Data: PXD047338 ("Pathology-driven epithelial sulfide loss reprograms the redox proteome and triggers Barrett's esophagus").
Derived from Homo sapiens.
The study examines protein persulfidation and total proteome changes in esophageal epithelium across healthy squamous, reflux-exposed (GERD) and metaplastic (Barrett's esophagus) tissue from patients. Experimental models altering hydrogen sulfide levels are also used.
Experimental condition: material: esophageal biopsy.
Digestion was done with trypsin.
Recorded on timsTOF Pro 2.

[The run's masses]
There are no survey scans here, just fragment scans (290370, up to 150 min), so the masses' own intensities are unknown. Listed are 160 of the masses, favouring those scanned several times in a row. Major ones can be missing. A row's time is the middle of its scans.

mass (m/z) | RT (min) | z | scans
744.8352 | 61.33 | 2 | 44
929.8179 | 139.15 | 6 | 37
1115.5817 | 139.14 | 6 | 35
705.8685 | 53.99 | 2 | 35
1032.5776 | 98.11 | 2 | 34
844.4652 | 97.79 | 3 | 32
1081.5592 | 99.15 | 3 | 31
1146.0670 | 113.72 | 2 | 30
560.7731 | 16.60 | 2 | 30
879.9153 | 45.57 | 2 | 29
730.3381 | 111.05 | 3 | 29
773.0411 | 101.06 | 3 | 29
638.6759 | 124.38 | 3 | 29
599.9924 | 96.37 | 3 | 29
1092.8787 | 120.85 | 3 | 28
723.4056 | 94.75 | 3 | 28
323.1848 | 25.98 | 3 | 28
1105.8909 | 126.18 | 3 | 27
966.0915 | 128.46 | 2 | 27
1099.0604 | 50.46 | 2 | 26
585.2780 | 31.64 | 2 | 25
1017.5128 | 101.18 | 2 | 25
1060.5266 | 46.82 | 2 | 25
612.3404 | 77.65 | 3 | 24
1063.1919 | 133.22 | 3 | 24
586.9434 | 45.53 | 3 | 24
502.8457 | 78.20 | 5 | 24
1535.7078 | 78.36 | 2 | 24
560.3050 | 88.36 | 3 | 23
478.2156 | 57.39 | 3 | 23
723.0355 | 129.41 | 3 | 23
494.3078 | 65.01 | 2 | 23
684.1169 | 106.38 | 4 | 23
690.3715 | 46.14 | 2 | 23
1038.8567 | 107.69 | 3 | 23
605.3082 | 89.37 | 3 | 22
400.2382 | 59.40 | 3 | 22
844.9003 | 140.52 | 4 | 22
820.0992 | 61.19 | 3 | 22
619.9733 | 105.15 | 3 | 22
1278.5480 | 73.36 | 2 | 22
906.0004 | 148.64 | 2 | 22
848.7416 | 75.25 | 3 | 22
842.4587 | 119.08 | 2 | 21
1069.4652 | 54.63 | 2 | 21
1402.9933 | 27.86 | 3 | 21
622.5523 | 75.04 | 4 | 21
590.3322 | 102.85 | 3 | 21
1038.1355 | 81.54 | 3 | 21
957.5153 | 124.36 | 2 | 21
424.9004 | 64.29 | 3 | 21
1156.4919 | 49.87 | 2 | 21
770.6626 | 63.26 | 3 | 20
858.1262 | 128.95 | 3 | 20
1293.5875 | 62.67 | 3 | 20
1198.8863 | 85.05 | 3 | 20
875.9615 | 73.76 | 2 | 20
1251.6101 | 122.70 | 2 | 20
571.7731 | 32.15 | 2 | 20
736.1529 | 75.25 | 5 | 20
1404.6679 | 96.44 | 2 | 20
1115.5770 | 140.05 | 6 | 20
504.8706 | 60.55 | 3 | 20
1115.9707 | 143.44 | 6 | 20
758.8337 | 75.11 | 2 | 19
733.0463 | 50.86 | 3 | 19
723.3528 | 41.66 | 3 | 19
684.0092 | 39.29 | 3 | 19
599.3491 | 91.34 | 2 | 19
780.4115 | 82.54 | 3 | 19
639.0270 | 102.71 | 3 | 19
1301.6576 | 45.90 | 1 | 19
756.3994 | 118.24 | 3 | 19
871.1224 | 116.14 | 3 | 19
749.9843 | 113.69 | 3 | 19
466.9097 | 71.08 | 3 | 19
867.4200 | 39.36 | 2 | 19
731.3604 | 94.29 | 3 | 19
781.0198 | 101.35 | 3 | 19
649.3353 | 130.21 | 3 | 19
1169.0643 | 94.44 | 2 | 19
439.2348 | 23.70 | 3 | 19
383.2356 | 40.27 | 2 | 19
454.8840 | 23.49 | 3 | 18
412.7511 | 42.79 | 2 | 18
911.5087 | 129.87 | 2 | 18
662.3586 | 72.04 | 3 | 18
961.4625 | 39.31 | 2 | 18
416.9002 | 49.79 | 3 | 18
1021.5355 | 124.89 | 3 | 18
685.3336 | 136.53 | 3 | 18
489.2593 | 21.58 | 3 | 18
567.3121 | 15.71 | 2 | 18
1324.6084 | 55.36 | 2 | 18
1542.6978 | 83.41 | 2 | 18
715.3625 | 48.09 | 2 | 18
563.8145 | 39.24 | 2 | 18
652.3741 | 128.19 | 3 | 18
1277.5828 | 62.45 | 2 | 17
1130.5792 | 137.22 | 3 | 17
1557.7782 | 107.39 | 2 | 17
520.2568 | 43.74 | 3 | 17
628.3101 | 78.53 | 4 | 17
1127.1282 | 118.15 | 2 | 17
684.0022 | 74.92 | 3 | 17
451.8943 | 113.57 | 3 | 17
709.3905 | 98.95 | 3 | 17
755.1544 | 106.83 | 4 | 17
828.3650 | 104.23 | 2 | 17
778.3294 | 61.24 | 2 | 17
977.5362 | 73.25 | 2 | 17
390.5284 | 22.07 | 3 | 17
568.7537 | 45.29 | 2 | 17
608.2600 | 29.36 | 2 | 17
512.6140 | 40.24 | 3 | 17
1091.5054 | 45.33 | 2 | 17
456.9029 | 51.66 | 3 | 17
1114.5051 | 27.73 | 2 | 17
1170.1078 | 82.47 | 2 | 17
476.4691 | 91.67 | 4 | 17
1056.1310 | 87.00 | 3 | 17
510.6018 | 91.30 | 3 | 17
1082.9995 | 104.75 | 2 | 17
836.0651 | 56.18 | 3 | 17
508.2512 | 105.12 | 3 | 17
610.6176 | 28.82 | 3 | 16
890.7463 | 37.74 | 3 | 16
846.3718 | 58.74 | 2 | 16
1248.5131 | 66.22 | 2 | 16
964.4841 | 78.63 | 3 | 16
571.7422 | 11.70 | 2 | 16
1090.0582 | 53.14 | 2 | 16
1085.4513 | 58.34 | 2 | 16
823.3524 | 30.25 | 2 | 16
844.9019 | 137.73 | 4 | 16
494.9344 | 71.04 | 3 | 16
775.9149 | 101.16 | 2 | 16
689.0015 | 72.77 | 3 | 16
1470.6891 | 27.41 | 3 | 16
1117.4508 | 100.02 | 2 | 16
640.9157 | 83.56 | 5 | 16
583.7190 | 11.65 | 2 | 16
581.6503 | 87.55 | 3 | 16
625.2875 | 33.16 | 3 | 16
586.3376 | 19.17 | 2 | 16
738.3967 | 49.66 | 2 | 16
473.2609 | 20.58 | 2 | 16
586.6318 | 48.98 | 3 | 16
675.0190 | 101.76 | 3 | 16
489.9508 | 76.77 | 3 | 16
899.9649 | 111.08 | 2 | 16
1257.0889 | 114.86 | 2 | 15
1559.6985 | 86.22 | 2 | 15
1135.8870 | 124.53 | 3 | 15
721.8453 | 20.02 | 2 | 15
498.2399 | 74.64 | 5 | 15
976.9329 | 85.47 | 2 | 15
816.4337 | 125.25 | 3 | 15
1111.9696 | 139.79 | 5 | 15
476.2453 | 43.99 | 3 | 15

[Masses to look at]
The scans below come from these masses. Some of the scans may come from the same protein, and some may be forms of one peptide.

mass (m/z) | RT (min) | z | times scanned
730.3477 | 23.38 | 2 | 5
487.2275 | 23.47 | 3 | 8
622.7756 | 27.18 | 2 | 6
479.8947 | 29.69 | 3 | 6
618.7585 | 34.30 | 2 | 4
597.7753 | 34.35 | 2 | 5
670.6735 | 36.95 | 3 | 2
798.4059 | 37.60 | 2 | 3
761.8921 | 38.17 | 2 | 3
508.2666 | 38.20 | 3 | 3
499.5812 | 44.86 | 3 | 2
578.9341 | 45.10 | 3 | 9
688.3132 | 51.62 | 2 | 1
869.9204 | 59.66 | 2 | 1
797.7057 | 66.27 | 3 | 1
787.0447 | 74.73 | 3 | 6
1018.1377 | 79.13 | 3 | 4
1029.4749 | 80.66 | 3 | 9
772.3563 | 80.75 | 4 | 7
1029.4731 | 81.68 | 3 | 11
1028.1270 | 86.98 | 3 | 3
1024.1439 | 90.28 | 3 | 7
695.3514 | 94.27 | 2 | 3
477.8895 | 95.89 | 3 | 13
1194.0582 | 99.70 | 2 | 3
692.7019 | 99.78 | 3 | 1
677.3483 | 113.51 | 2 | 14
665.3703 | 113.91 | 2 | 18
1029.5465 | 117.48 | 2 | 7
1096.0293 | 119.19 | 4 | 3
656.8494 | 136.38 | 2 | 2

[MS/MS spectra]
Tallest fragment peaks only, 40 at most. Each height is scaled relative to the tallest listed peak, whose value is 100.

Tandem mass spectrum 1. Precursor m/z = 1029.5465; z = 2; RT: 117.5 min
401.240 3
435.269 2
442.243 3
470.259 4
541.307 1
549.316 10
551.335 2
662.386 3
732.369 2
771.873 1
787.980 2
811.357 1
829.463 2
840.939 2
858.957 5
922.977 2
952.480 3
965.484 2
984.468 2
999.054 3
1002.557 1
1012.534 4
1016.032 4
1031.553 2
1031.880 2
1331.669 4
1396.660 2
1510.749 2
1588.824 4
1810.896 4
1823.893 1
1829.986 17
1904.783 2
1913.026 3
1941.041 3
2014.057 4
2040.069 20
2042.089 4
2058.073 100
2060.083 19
Sequences that fit: {"VELQAKADT[-18.0106]LTDEINFLR": "very weak", "VELQAKADTLT[-18.0106]DEINFLR": "very weak", "VELQAKAD[-18.0106]TLTDEINFLR": "very weak", "VELQAKADTLTD[-18.0106]EINFLR": "very weak"}
Protein: Keratin, type II cytoskeletal 6A (KRT6A, P02538) (or a close relative), a common contaminant, if the peptide is right
Peak assignments for the first candidate: 435.269 = y3, 470.259 = b4, 541.307 = b5, 549.316 = y4, 662.386 = y5, 858.957 = y15++, 1588.824 = y14, 1829.986 = y16, 1941.041 = y17-H2O, 2058.073 = parent

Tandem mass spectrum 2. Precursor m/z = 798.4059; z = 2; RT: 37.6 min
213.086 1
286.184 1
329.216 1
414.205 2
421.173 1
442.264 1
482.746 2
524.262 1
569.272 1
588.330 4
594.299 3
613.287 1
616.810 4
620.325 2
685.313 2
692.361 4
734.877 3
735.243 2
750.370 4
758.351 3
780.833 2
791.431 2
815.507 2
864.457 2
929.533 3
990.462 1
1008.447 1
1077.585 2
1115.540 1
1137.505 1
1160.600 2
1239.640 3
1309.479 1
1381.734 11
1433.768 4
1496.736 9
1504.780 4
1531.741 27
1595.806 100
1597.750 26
Sequences that fit: {"VDAAYM[+15.9949]NKVELQAK": "very strong"}
Protein: Keratin, type II cytoskeletal 6A (KRT6A, P02538) (or a close relative), a common contaminant
Peak assignments: 442.264 = y4-NH3, 569.272 = b10++, 588.330 = y5, 616.810 = b11-H2O++, 620.325 = y10++, 815.507 = y7, 929.533 = y8, 990.462 = b9-H2O, 1137.505 = b10, 1239.640 = y10, 1381.734 = y12, 1496.736 = y13, 1595.806 = parent

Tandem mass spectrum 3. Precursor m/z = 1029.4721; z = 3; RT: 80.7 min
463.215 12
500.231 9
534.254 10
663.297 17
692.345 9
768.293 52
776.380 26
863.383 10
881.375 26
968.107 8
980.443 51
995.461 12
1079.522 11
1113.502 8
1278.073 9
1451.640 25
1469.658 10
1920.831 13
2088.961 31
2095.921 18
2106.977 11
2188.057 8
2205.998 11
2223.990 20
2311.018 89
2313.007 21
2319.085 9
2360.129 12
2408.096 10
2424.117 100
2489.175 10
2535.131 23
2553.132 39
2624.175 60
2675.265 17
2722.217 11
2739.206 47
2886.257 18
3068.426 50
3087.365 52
Sequences that fit: {"ALYDAELSQM[+15.9949]QTHISDTSVVLSM[+31.9898]DNNR": "moderate", "ALYDAELSQMQTH[+15.9949]ISDTSVVLSM[+31.9898]DNNR": "very weak"}
Protein: Keratin, type II cytoskeletal 6A (KRT6A, P02538) (or a close relative), a common contaminant
Peak assignments for the first candidate: 463.215 = b4, 534.254 = b5, 663.297 = b6, 768.293 = y6, 776.380 = b7, 881.375 = y7, 980.443 = y8, 995.461 = b18-H2O++, 1079.522 = y9, 1451.640 = y25++, 1469.658 = y13, 1920.831 = b17, 2088.961 = b19-H2O, 2095.921 = y18, 2106.977 = b19, 2188.057 = b20-H2O, 2205.998 = b20, 2223.990 = y19, 2311.018 = y20, 2319.085 = b21, 2424.117 = y21, 2535.131 = y22-H2O, 2553.132 = y22, 2624.175 = y23, 2722.217 = y24-NH3, 2739.206 = y24

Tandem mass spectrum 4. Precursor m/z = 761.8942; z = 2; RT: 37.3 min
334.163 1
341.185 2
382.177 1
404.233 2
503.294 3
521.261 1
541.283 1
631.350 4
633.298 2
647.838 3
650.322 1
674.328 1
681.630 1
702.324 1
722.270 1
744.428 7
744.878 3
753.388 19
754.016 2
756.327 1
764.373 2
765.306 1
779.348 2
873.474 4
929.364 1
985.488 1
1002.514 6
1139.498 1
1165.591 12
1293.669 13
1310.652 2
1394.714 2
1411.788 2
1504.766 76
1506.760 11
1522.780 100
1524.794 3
Sequences that fit: {"QTKYEELQVTAGR": "very strong"}
Protein: Keratin, type II cytoskeletal 6A (KRT6A, P02538) (or a close relative), a common contaminant
Peak assignments: 341.185 = b3-NH3, 404.233 = y4, 503.294 = y5, 521.261 = b4, 631.350 = y6, 633.298 = b5-NH3, 650.322 = b5, 744.428 = y7, 753.388 = parent-NH3++, 779.348 = b6, 873.474 = y8, 985.488 = y9-NH3, 1002.514 = y9, 1165.591 = y10, 1293.669 = y11, 1394.714 = y12, 1522.780 = parent

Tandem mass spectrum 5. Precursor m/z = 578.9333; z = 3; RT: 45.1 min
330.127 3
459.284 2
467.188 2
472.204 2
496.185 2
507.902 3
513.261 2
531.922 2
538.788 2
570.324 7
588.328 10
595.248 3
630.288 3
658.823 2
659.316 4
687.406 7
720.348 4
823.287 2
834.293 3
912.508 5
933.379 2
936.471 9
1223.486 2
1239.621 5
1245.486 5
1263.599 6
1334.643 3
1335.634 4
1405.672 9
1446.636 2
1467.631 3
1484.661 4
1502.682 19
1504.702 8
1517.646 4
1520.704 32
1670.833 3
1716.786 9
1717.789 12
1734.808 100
Sequences that fit: none found

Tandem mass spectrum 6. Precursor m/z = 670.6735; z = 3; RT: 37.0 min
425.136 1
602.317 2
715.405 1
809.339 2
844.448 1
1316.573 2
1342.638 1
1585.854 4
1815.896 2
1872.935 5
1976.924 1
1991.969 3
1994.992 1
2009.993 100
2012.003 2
Sequences that fit: {"HGDDLRN[+0.9840]TKQEIAEINR": "moderate", "HGDDLR[+0.9840]NTKQEIAEINR": "very weak"}
Protein: Keratin, type II cytoskeletal 6A (KRT6A, P02538) (or a close relative), a common contaminant
Peak assignments for the first candidate: 425.136 = b4, 602.317 = y5, 715.405 = y6, 809.339 = b7, 844.448 = y7, 1585.854 = y13, 1815.896 = y15, 1872.935 = y16

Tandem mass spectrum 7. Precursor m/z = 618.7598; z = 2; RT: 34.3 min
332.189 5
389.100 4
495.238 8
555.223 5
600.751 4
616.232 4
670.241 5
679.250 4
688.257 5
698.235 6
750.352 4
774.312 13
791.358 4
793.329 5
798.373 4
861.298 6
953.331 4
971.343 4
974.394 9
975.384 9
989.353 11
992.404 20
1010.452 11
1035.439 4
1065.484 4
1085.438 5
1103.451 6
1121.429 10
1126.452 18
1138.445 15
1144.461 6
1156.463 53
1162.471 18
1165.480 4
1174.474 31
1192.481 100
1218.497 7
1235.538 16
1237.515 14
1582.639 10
Sequences that fit: {"AEAESWYQTK with an aluminium ion in place of three protons (+23.958 Da); the site is not settled": "weak"}
Protein: Keratin, type II cytoskeletal 6A (KRT6A, P02538) (or a close relative), a common contaminant, if the peptide is right
Peak assignments: 670.241 = a6, 698.235 = b6, 861.298 = b7, 971.343 = b8-H2O, 989.353 = b8, 1165.480 = y9

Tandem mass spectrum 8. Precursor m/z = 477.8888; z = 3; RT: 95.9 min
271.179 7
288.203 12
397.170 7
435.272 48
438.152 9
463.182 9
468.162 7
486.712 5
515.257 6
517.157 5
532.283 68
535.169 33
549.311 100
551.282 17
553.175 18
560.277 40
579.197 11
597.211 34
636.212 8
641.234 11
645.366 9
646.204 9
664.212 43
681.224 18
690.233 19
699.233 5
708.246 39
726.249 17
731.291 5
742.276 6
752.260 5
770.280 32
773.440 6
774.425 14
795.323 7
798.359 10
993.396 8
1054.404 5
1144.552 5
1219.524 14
Sequences that fit: {"ADTLTDEINFLR plus an aluminium ion in place of three protons (+23.958 Da), site not determined": "weak"}
Protein: Keratin, type II cytoskeletal 6A (KRT6A, P02538) (or a close relative), a common contaminant, if the peptide is right
Peak assignments: 271.179 = y2-NH3, 288.203 = y2, 435.272 = y3, 532.283 = y4-NH3, 549.311 = y4, 641.234 = b6, 645.366 = y5-NH3, 752.260 = b7-H2O, 770.280 = b7, 773.440 = y6-H2O, 774.425 = y6-NH3

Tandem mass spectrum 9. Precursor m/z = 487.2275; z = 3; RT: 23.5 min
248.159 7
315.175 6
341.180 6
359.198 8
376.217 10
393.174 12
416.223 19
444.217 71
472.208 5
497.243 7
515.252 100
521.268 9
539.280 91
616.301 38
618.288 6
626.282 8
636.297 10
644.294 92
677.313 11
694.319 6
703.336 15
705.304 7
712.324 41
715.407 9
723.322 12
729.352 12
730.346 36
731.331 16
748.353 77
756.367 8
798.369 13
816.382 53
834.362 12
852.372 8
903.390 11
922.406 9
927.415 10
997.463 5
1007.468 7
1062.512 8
Sequences that fit: {"SRAEAESW[+3.9949]YQTK": "strong"}
Protein: Keratin, type II cytoskeletal 6A (KRT6A, P02538) (or a close relative), a common contaminant
Peak assignments: 248.159 = y2, 315.175 = b3, 376.217 = y3, 393.174 = int YQT, 416.223 = a4, 444.217 = b4, 497.243 = b5-H2O, 515.252 = b5, 521.268 = y4-H2O, 539.280 = y4, 616.301 = a6, 626.282 = b6-H2O, 644.294 = b6, 703.336 = a7, 712.324 = y5-NH3, 729.352 = y5, 731.331 = b7, 798.369 = y6-H2O, 816.382 = y6, 903.390 = b8-H2O, 927.415 = y7-H2O

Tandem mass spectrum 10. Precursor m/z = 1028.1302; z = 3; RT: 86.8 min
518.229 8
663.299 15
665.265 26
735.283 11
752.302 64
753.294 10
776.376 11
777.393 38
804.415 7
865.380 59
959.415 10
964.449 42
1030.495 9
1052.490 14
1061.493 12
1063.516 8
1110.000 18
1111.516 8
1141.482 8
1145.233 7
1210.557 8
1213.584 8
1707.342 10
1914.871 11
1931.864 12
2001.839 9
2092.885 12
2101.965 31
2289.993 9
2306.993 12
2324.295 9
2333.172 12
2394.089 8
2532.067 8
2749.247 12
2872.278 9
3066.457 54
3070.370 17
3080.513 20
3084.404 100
Sequences that fit: {"ALYDAELSQMQTHISDT[+27.9949]SVVLSM[+15.9949]DNNR": "very weak", "ALYDAELSQMQT[+27.9949]HISDTSVVLSM[+15.9949]DNNR": "very weak", "ALYDAELS[+27.9949]QMQTHISDTSVVLSM[+15.9949]DNNR": "very weak", "ALYDAELSQMQTHISDTS[+27.9949]VVLSM[+15.9949]DNNR": "very weak"}
Protein: Keratin, type II cytoskeletal 6A (KRT6A, P02538) (or a close relative), a common contaminant, if the peptide is right
Peak assignments for the first candidate: 518.229 = y4, 663.299 = b6, 665.265 = y5, 752.302 = y6, 776.376 = b7, 865.380 = y7, 964.449 = y8, 1063.516 = y9, 1210.557 = y21++, 2289.993 = y20-NH3

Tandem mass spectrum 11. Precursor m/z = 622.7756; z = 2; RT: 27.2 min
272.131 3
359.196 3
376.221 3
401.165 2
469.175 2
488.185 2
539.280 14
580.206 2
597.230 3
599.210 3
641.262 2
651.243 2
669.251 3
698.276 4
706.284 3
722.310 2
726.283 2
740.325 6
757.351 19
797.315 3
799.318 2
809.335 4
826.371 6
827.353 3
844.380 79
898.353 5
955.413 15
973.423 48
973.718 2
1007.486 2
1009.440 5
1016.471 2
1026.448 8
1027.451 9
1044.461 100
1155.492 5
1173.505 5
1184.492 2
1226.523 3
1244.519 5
Sequences that fit: {"AEAESW[+31.9898]YQTK": "strong"}
Protein: Keratin, type II cytoskeletal 6A (KRT6A, P02538) (or a close relative), a common contaminant
Peak assignments: 359.196 = y3-NH3, 376.221 = y3, 401.165 = b4, 539.280 = y4, 597.230 = int SW[+31.9898]YQ, 740.325 = y5-NH3, 757.351 = y5, 826.371 = y6-H2O, 827.353 = y6-NH3, 844.380 = y6, 955.413 = y7-H2O, 973.423 = y7, 1026.448 = y8-H2O, 1027.451 = y8-H2O 13C, 1044.461 = y8, 1155.492 = y9-H2O, 1173.505 = y9

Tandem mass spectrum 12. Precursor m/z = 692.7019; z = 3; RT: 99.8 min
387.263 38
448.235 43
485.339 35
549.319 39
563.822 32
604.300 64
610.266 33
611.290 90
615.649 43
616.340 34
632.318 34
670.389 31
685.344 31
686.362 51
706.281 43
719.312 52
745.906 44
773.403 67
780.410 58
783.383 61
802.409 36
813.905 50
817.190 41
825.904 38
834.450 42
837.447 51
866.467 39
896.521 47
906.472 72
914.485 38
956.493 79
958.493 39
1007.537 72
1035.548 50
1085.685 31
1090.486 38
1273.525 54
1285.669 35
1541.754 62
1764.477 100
Sequences that fit: {"VELQAKADTLTDEINFLR": "weak"}
Protein: Keratin, type II cytoskeletal 6A (KRT6A, P02538) (or a close relative), a common contaminant, if the peptide is right
Peak assignments: 549.319 = y4, 837.447 = b8-H2O, 906.472 = y7, 956.493 = b9, 1285.669 = b12

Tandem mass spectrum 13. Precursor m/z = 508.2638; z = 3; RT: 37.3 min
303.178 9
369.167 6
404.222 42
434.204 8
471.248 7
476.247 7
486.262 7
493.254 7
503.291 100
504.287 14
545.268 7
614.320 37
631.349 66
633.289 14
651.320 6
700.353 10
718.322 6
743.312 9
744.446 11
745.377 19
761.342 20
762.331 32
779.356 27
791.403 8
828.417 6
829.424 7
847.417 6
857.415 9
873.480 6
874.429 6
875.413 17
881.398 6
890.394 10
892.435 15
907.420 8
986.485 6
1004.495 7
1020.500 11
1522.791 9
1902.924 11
Same neutral mass as scan 4, in a different charge state and at about the same time. Shared peaks include scan 4's b6, y4, y5, y6 and y8.
Sequences that fit: {"QTKYEELQVTAGR": "very strong"}
Protein: Keratin, type II cytoskeletal 6A (KRT6A, P02538) (or a close relative), a common contaminant
Peak assignments: 303.178 = y3, 404.222 = y4, 486.262 = y5-NH3, 493.254 = y9-NH3++, 503.291 = y5, 614.320 = y6-NH3, 631.349 = y6, 633.289 = b5-NH3, 744.446 = y7, 761.342 = b6-H2O, 762.331 = b6-NH3, 779.356 = b6, 873.480 = y8, 874.429 = b7-H2O, 875.413 = b7-NH3, 892.435 = b7, 1020.500 = b8, 1522.791 = parent

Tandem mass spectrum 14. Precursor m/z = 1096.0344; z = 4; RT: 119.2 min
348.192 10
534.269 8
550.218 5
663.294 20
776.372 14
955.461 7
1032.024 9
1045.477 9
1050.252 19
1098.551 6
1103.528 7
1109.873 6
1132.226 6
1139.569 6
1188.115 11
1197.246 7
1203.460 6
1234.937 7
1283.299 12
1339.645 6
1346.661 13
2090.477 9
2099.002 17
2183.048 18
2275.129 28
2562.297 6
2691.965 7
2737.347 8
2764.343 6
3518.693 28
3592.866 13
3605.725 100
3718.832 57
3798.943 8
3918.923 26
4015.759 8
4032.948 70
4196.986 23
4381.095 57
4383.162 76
Sequences that fit: {"ALYDAELSQM[+15.9949]QTHISDTSVVLSM[+15.9949]DNNRNLDLDSIIAEVK": "strong"}
Protein: Keratin, type II cytoskeletal 6A (KRT6A, P02538) (or a close relative), a common contaminant
Peak assignments: 348.192 = b3, 663.294 = b6, 776.372 = b7, 1032.024 = y18++, 1045.477 = b19-NH3++, 1103.528 = b20++, 1283.299 = y34+++, 2090.477 = y37-NH3++, 2099.002 = y37++, 2275.129 = y20, 2562.297 = y23, 2764.343 = y25, 3518.693 = y31, 3605.725 = y32, 3718.832 = y33, 3918.923 = y35, 4196.986 = y37, 4381.095 = parent

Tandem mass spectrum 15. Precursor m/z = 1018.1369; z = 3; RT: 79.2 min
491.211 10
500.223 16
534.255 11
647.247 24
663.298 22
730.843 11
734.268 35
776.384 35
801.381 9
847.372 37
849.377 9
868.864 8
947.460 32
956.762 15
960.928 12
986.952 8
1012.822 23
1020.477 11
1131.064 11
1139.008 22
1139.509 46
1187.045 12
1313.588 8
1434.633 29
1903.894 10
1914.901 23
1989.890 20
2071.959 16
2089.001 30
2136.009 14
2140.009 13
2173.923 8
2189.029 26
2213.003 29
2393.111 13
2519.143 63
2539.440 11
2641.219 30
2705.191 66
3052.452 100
Sequences that fit: no confident match

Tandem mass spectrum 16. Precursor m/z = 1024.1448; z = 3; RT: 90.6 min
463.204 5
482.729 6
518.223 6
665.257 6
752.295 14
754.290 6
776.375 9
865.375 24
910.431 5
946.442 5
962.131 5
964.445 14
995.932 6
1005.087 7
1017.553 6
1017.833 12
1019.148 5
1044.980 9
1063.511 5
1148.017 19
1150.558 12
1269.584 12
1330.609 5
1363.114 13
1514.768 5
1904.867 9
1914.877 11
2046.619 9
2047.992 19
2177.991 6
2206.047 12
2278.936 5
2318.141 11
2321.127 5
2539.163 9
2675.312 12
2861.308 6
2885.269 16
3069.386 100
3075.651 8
Sequences that fit: {"ALYDAELSQM[+15.9949]QTHISDTSVVLSM[+15.9949]DNNR": "strong"}
Protein: Keratin, type II cytoskeletal 6A (KRT6A, P02538) (or a close relative), a common contaminant
Peak assignments: 482.729 = y8++, 518.223 = y4, 665.257 = y5, 752.295 = y6, 776.375 = b7, 865.375 = y7, 946.442 = y8-H2O, 964.445 = y8, 995.932 = b18-NH3++, 1044.980 = b19-H2O++, 1063.511 = y9, 1148.017 = y20++, 1150.558 = y10, 1914.877 = y17-H2O, 2206.047 = b20

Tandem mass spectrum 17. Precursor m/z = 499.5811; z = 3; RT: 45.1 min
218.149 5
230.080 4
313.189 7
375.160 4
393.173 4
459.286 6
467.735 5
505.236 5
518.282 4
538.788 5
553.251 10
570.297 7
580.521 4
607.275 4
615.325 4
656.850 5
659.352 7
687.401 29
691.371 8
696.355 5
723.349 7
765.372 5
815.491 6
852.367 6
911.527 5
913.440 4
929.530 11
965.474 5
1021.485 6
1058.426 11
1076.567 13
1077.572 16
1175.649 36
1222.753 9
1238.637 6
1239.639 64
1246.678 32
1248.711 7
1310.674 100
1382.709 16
Relative to scan 2, the neutral mass is about 99.08 Da lighter. Shared peaks include that scan's y7, y8 and y10.
Sequences that fit: {"DAAYM[+15.9949]NKVELQAK": "very strong"}
Protein: Keratin, type II cytoskeletal 6A (KRT6A, P02538) (or a close relative), a common contaminant
Peak assignments: 218.149 = y2, 459.286 = y4, 538.788 = y9++, 687.401 = y6, 691.371 = y12++, 815.491 = y7, 911.527 = y8-H2O, 929.530 = y8, 1076.567 = y9, 1077.572 = y9 13C, 1239.639 = y10, 1246.678 = y11-CH4SO, 1310.674 = y11

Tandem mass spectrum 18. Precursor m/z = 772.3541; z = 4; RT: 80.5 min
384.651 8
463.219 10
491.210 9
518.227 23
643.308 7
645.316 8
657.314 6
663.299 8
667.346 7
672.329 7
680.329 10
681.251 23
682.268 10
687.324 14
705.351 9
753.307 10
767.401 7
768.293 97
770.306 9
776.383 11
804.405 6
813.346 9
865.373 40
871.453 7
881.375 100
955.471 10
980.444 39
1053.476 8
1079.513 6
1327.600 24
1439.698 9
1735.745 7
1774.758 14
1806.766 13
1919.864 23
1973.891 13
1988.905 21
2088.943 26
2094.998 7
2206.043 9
Sequences that fit: {"ALYDAELSQM[+15.9949]QTHISDTSVVLSM[+31.9898]DNNR": "very weak"}
Protein: Keratin, type II cytoskeletal 6A (KRT6A, P02538) (or a close relative), a common contaminant, if the peptide is right
Peak assignments: 384.651 = y6++, 463.219 = b4, 518.227 = y4, 663.299 = b6, 681.251 = y5, 768.293 = y6, 776.383 = b7, 881.375 = y7, 980.444 = y8, 1079.513 = y9, 2088.943 = b19-H2O, 2206.043 = b20

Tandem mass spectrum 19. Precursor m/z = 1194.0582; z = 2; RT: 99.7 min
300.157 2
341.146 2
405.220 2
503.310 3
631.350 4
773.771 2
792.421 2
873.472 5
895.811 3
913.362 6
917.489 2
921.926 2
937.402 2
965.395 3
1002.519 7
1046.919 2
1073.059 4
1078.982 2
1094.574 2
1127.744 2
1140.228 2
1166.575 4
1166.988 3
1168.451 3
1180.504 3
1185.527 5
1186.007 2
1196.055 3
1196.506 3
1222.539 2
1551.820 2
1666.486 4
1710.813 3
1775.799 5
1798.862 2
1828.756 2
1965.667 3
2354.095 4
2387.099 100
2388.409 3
Sequences that fit: {"AEAESWYQTK[+27.9949]YEELQVTAGR": "very weak", "AEAESWYQT[+27.9949]KYEELQVTAGR": "very weak"}
Protein: Keratin, type II cytoskeletal 6A (KRT6A, P02538) (or a close relative), a common contaminant, if the peptide is right
Peak assignments for the first candidate: 631.350 = y6, 873.472 = y8, 937.402 = a8, 965.395 = b8, 1002.519 = y9, 1222.539 = b10, 2387.099 = parent

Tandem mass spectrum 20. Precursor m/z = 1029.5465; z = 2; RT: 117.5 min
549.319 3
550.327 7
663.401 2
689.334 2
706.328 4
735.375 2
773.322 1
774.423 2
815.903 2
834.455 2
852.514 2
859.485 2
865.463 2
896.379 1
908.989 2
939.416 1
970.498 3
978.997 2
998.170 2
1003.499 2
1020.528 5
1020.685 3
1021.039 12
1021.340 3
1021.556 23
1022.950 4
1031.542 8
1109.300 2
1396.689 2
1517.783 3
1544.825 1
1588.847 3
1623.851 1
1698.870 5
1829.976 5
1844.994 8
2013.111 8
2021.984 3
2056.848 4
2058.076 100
Sequences that fit: {"VELQAKADT[-18.0106]LTDEINFLR": "very weak", "VELQAKADTLT[-18.0106]DEINFLR": "very weak", "VELQAKAD[-18.0106]TLTDEINFLR": "very weak", "VELQAKADTLTD[-18.0106]EINFLR": "very weak"}
Protein: Keratin, type II cytoskeletal 6A (KRT6A, P02538) (or a close relative), a common contaminant, if the peptide is right
Peak assignments for the first candidate: 549.319 = y4, 774.423 = y6-NH3, 1020.528 = parent-H2O++, 1021.039 = parent-NH3++, 1396.689 = b13, 1517.783 = y13, 1588.847 = y14, 1623.851 = b15, 1698.870 = y15-H2O, 1829.976 = y16

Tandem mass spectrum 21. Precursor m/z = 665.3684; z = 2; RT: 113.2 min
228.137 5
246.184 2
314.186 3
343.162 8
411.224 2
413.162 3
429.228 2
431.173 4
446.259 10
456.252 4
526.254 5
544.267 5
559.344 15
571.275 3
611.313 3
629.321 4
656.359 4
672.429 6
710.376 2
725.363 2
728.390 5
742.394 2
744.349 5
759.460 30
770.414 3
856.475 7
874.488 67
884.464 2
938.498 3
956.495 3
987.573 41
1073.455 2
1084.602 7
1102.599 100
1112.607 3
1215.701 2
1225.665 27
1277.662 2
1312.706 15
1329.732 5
Sequences that fit: {"NLDLDSIIAEVK": "very strong"}
Protein: Keratin, type II cytoskeletal 6A (KRT6A, P02538) (or a close relative), a common contaminant
Peak assignments: 228.137 = b2, 246.184 = y2, 343.162 = b3, 429.228 = y4-NH3, 446.259 = y4, 456.252 = b4, 559.344 = y5, 571.275 = b5, 656.359 = parent-H2O++, 672.429 = y6, 759.460 = y7, 856.475 = y8-H2O, 874.488 = y8, 884.464 = b8, 938.498 = b9-NH3, 987.573 = y9, 1084.602 = y10-H2O, 1102.599 = y10, 1215.701 = y11, 1329.732 = parent

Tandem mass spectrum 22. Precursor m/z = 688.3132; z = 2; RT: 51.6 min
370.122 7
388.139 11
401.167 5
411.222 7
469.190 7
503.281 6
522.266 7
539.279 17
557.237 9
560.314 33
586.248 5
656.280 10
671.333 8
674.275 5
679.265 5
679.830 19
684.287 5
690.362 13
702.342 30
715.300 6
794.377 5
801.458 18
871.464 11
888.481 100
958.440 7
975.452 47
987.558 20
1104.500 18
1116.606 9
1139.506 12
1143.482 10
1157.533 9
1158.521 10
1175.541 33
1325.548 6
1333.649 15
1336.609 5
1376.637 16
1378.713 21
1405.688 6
Relative to scan 11, this peptide measures about 131.08 Da heavier. Shared peaks include scan 11's b4. Shifted by that mass: scan 11's y6 to 975.452 (y7 here), y7 to 1104.500 (y8 here), y8 to 1175.541 (y9 here).
Sequences that fit: {"AEAESWYQTKY": "very strong"}
Protein: Keratin, type II cytoskeletal 6A (KRT6A, P02538) (or a close relative), a common contaminant
Peak assignments: 401.167 = b4, 411.222 = y3, 539.279 = y4, 674.275 = b6, 702.342 = y5, 975.452 = y7, 1104.500 = y8, 1175.541 = y9

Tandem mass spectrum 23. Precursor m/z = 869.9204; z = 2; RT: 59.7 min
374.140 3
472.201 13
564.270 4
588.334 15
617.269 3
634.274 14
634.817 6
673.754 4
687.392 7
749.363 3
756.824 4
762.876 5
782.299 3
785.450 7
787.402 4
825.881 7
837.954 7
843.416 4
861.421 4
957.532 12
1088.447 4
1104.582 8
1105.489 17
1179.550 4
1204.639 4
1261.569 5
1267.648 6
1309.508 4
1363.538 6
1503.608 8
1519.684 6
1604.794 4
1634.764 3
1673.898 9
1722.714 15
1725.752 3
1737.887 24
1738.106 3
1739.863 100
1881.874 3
Sequences that fit: {"DVDAAYM[+15.9949]NK[+27.9949]VELQAK": "weak"}
Protein: Keratin, type II cytoskeletal 6A (KRT6A, P02538) (or a close relative), a common contaminant, if the peptide is right
Peak assignments: 472.201 = b5, 588.334 = y5, 687.392 = y6, 762.876 = y13++, 782.299 = b7, 861.421 = parent-NH3++, 957.532 = y8, 1104.582 = y9, 1267.648 = y10

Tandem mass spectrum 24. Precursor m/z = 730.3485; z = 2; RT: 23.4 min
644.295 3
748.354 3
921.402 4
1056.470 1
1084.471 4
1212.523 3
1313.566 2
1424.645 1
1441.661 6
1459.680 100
Sequences that fit: {"SRAEAESW[+3.9949]YQTK": "weak"}
Protein: Keratin, type II cytoskeletal 6A (KRT6A, P02538) (or a close relative), a common contaminant, if the peptide is right
Peak assignments: 644.295 = b6, 921.402 = b8, 1056.470 = a9, 1084.471 = b9, 1212.523 = b10, 1313.566 = b11, 1459.680 = parent

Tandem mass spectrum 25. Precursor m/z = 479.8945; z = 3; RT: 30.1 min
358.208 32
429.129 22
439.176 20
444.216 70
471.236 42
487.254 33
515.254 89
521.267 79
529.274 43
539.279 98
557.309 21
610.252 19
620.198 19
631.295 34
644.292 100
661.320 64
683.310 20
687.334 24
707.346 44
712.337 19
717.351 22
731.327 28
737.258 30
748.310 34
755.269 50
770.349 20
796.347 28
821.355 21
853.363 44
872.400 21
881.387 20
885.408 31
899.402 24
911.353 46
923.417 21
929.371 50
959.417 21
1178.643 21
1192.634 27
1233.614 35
Against scan 9, the neutral mass is about 22.00 Da lighter. Shared peaks include scan 9's b4, b5, b6 and b7. Shifted by that mass: scan 9's y5 to 707.346.
Sequences that fit: {"SRAEAESWYQT[-18.0106]K": "moderate"}
Protein: Keratin, type II cytoskeletal 6A (KRT6A, P02538) (or a close relative), a common contaminant, if the peptide is right
Peak assignments: 358.208 = y3, 444.216 = b4, 515.254 = b5, 521.267 = y4, 644.292 = b6, 707.346 = y5, 731.327 = b7, 899.402 = b8-H2O, 923.417 = y7

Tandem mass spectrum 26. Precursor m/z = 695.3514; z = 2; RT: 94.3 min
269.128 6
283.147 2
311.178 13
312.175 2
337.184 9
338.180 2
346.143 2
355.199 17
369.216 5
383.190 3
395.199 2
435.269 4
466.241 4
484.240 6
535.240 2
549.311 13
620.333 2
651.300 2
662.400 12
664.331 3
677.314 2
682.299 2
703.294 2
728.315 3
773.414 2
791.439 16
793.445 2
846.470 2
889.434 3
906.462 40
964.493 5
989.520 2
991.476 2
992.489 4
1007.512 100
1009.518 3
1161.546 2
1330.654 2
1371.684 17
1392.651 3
Sequences that fit: {"ADT[-18.0106]LTDEINFLR": "weak", "AD[-18.0106]TLTDEINFLR": "weak"}
Protein: Keratin, type II cytoskeletal 6A (KRT6A, P02538) (or a close relative), a common contaminant
Peak assignments for the first candidate: 355.199 = a4, 383.190 = b4, 435.269 = y3, 484.240 = b5, 549.311 = y4, 662.400 = y5, 728.315 = b7, 791.439 = y6, 889.434 = y7-NH3, 906.462 = y7, 989.520 = y8-H2O, 1007.512 = y8

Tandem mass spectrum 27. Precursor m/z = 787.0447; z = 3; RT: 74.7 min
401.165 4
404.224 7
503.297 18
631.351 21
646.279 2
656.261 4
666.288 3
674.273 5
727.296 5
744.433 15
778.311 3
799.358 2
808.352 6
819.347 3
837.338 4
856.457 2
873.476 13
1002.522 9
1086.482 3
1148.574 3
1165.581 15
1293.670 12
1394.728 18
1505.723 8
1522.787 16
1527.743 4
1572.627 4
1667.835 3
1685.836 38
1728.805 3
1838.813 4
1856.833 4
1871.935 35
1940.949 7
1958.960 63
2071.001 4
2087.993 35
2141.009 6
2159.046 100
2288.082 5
Compared with scan 4, the neutral mass is about 836.34 Da heavier. The peaks in common include that scan's y5, y6, y7, y8, y9, y10, y11 and y12.
Sequences that fit: {"AEAESWYQTKYEELQVTAGR": "very strong"}
Protein: Keratin, type II cytoskeletal 6A (KRT6A, P02538) (or a close relative), a common contaminant
Peak assignments: 401.165 = b4, 404.224 = y4, 503.297 = y5, 631.351 = y6, 646.279 = a6, 656.261 = b6-H2O, 674.273 = b6, 744.433 = y7, 799.358 = b13-H2O++, 808.352 = b13++, 837.338 = b7, 856.457 = y8-NH3, 873.476 = y8, 1002.522 = y9, 1148.574 = y10-NH3, 1165.581 = y10, 1293.670 = y11, 1394.728 = y12, 1522.787 = y13, 1667.835 = y14-H2O, 1685.836 = y14, 1728.805 = b14, 1838.813 = b15-H2O, 1856.833 = b15, 1871.935 = y15, 1940.949 = y16-H2O, 1958.960 = y16, 2071.001 = y17-NH3, 2087.993 = y17, 2141.009 = y18-H2O, 2159.046 = y18, 2288.082 = y19

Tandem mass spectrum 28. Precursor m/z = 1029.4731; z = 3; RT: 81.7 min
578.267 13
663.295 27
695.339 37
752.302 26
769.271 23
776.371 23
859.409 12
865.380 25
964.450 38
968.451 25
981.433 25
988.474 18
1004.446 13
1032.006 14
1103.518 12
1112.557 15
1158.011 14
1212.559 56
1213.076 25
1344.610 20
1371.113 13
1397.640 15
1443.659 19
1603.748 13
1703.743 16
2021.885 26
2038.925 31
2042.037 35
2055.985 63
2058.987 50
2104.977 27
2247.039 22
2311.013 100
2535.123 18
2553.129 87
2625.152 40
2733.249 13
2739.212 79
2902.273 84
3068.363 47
Sequences that fit: {"ALYDAELSQM[+31.9898]QTHISDTSVVLSM[+15.9949]DNNR": "very weak"}
Protein: Keratin, type II cytoskeletal 6A (KRT6A, P02538) (or a close relative), a common contaminant, if the peptide is right
Peak assignments: 663.295 = b6, 752.302 = y6, 776.371 = b7, 865.380 = y7, 964.450 = y8, 1212.559 = y21++, 1703.743 = b15-NH3, 2311.013 = y20, 2535.123 = y22-H2O, 2553.129 = y22, 2739.212 = y24, 2902.273 = y25

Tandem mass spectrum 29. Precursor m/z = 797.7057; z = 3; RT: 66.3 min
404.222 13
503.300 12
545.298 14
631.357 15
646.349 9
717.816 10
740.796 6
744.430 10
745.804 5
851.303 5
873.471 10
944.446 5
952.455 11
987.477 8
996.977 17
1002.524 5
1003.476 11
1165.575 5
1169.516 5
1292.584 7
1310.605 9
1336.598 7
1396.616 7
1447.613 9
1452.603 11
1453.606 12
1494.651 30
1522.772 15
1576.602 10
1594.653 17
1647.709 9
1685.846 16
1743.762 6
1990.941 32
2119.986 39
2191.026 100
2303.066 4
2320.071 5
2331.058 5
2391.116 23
Against scan 27, the neutral mass is about 31.98 Da heavier. Recurring here: scan 27's y5, y6, y7, y8, y9, y10, y13 and y14. Shifted by that mass: scan 27's y16 to 1990.941, y17 to 2119.986, y18 to 2191.026, y19 to 2320.071.
Sequences that fit: {"AEAESW[+31.9898]YQTKYEELQVTAGR": "strong"}
Protein: Keratin, type II cytoskeletal 6A (KRT6A, P02538) (or a close relative), a common contaminant
Peak assignments: 404.222 = y4, 503.300 = y5, 631.357 = y6, 744.430 = y7, 873.471 = y8, 952.455 = y15++, 987.477 = y16-NH3++, 1002.524 = y9, 1165.575 = y10, 1522.772 = y13, 1647.709 = b13, 1685.846 = y14, 1743.762 = b14-NH3, 1990.941 = y16, 2119.986 = y17, 2191.026 = y18, 2303.066 = y19-NH3, 2320.071 = y19, 2391.116 = parent

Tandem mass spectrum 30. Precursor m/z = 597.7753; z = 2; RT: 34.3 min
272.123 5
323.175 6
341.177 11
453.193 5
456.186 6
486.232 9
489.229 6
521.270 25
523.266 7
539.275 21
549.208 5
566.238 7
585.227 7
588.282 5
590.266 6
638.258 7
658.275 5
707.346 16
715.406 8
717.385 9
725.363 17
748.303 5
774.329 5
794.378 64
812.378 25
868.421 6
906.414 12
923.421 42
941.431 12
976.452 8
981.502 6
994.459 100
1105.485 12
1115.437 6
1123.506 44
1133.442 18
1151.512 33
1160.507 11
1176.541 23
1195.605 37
Relative to scan 11, this peptide measures about 50.00 Da lighter. Shifted by that mass: scan 11's y5 to 707.346, y6 to 794.378, y7 to 923.421, y8 to 994.459, y9 to 1123.506.
Sequences that fit: {"AEAESWYQT[-18.0106]K": "moderate", "AEAES[-18.0106]WYQTK": "very weak"}
Protein: Keratin, type II cytoskeletal 6A (KRT6A, P02538) (or a close relative), a common contaminant
Peak assignments for the first candidate: 272.123 = b3, 341.177 = y3-NH3, 521.270 = y4, 707.346 = y5, 794.378 = y6, 923.421 = y7, 976.452 = y8-H2O, 994.459 = y8, 1105.485 = y9-H2O, 1123.506 = y9

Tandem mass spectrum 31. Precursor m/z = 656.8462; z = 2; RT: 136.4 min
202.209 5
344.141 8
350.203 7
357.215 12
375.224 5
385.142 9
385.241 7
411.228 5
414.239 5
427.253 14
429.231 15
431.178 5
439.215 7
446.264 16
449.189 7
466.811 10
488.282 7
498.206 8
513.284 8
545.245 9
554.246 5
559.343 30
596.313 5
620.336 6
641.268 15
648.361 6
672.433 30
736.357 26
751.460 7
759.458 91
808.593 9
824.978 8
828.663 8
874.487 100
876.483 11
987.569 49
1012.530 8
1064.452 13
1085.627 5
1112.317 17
Against scan 21, this peptide measures about 17.04 Da lighter. The peaks in common include that scan's y4, y5, y6, y7, y8 and y9. Shifted by that mass: that scan's b4 to 439.215.
Sequences that fit: {"N[-17.0265]LDLDSIIAEVK": "moderate"}
Protein: Keratin, type II cytoskeletal 6A (KRT6A, P02538) (or a close relative), a common contaminant, if the peptide is right
Peak assignments: 357.215 = y3-H2O, 375.224 = y3, 385.241 = int SIIA, 427.253 = int IIAE, 429.231 = y4-NH3, 431.178 = int DLDS, 439.215 = b4, 446.264 = y4, 554.246 = b5, 559.343 = y5, 641.268 = b6, 672.433 = y6, 736.357 = b7-H2O, 759.458 = y7, 874.487 = y8, 987.569 = y9

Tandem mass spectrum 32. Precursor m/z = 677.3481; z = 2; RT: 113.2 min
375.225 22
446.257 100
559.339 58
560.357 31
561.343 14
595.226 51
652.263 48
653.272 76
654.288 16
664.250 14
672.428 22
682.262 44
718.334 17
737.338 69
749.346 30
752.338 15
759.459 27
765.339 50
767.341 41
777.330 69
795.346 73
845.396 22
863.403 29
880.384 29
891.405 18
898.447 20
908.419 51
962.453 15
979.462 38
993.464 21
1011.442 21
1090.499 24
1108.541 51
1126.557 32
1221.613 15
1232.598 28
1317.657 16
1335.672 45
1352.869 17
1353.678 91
Against scan 21, the neutral mass is about 23.96 Da heavier. The peaks in common include that scan's y4, y5, y6 and y7. Moved by the same mass: that scan's b5 to 595.226, b8 to 908.419, y8 to 898.447, y10 to 1126.557.
Sequences that fit: {"NLDLDSIIAEVK, carrying an aluminium ion in place of three protons (+23.958 Da) at an undetermined site": "strong"}
Protein: Keratin, type II cytoskeletal 6A (KRT6A, P02538) (or a close relative), a common contaminant
Peak assignments: 375.225 = y3, 446.257 = y4, 559.339 = y5, 595.226 = b5, 664.250 = b6-H2O, 672.428 = y6, 682.262 = b6, 759.459 = y7, 777.330 = b7-H2O, 795.346 = b7, 891.405 = b8-NH3, 898.447 = y8, 908.419 = b8, 962.453 = b9-NH3, 979.462 = b9, 1090.499 = b10-H2O, 1108.541 = y10-H2O, 1126.557 = y10, 1221.613 = y11-H2O, 1353.678 = parent

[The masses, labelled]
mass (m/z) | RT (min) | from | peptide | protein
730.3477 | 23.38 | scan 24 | SRAEAESW[+3.9949]YQTK (only a guess) | KRT6A (or a close relative), a contaminant, if the peptide is right
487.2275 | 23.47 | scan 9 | SRAEAESW[+3.9949]YQTK | KRT6A (or a close relative), a contaminant
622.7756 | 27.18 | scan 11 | AEAESW[+31.9898]YQTK | KRT6A (or a close relative), a contaminant
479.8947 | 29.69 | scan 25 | SRAEAESWYQT[-18.0106]K (uncertain) | KRT6A (or a close relative), a contaminant, if the peptide is right
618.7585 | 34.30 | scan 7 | AEAESWYQTK with an aluminium ion in place of three protons (+23.958 Da); the site is not settled (only a guess) | KRT6A (or a close relative), a contaminant, if the peptide is right
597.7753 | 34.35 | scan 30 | AEAESWYQT[-18.0106]K (site uncertain) | KRT6A (or a close relative), a contaminant
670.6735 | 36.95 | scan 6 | HGDDLRN[+0.9840]TKQEIAEINR (site uncertain) | KRT6A (or a close relative), a contaminant
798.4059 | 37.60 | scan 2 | VDAAYM[+15.9949]NKVELQAK | KRT6A (or a close relative), a contaminant
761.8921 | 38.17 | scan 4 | QTKYEELQVTAGR | KRT6A (or a close relative), a contaminant
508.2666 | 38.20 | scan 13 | QTKYEELQVTAGR | KRT6A (or a close relative), a contaminant
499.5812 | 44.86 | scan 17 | DAAYM[+15.9949]NKVELQAK | KRT6A (or a close relative), a contaminant
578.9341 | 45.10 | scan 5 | no label | -
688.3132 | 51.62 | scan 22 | AEAESWYQTKY | KRT6A (or a close relative), a contaminant
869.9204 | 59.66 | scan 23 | DVDAAYM[+15.9949]NK[+27.9949]VELQAK (only a guess) | KRT6A (or a close relative), a contaminant, if the peptide is right
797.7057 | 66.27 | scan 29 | AEAESW[+31.9898]YQTKYEELQVTAGR | KRT6A (or a close relative), a contaminant
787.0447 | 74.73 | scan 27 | AEAESWYQTKYEELQVTAGR | KRT6A (or a close relative), a contaminant
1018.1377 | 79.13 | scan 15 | no label | -
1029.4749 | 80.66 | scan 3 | ALYDAELSQM[+15.9949]QTHISDTSVVLSM[+31.9898]DNNR (site uncertain) | KRT6A (or a close relative), a contaminant
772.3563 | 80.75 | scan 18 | ALYDAELSQM[+15.9949]QTHISDTSVVLSM[+31.9898]DNNR (only a guess) | KRT6A (or a close relative), a contaminant, if the peptide is right
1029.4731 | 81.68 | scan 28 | ALYDAELSQM[+31.9898]QTHISDTSVVLSM[+15.9949]DNNR (only a guess) | KRT6A (or a close relative), a contaminant, if the peptide is right
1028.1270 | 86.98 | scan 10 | ALYDAELSQMQTHISDT[+27.9949]SVVLSM[+15.9949]DNNR (only a guess) | KRT6A (or a close relative), a contaminant, if the peptide is right
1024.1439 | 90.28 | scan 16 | ALYDAELSQM[+15.9949]QTHISDTSVVLSM[+15.9949]DNNR | KRT6A (or a close relative), a contaminant
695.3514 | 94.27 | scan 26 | ADT[-18.0106]LTDEINFLR (site uncertain) | KRT6A (or a close relative), a contaminant
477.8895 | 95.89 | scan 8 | ADTLTDEINFLR with an aluminium ion in place of three protons (+23.958 Da); the site is not settled (only a guess) | KRT6A (or a close relative), a contaminant, if the peptide is right
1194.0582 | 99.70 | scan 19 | AEAESWYQTK[+27.9949]YEELQVTAGR (only a guess) | KRT6A (or a close relative), a contaminant, if the peptide is right
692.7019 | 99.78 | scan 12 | VELQAKADTLTDEINFLR (uncertain) | KRT6A (or a close relative), a contaminant, if the peptide is right
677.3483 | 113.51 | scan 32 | NLDLDSIIAEVK plus an aluminium ion in place of three protons (+23.958 Da), site not determined | KRT6A (or a close relative), a contaminant
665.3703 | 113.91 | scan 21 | NLDLDSIIAEVK | KRT6A (or a close relative), a contaminant
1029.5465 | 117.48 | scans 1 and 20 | VELQAKADT[-18.0106]LTDEINFLR (only a guess) | KRT6A (or a close relative), a contaminant, if the peptide is right
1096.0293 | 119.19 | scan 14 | ALYDAELSQM[+15.9949]QTHISDTSVVLSM[+15.9949]DNNRNLDLDSIIAEVK | KRT6A (or a close relative), a contaminant
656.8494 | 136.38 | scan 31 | N[-17.0265]LDLDSIIAEVK (uncertain) | KRT6A (or a close relative), a contaminant, if the peptide is right

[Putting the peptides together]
- Scans 2, 3, 4, 6, 9, 11, 13, 14, 16, 17, 21, 22, 26, 27, 29, 30 and 32: 12 peptides of Keratin, type II cytoskeletal 6A (KRT6A, P02538), a common contaminant. These scans cover residues 274-338 and 348-386 of its 564 residues. Each could also come from a close relative. Scans 1, 7, 8, 10, 12, 18, 19, 20, 23, 24, 25, 28 and 31 may belong here too.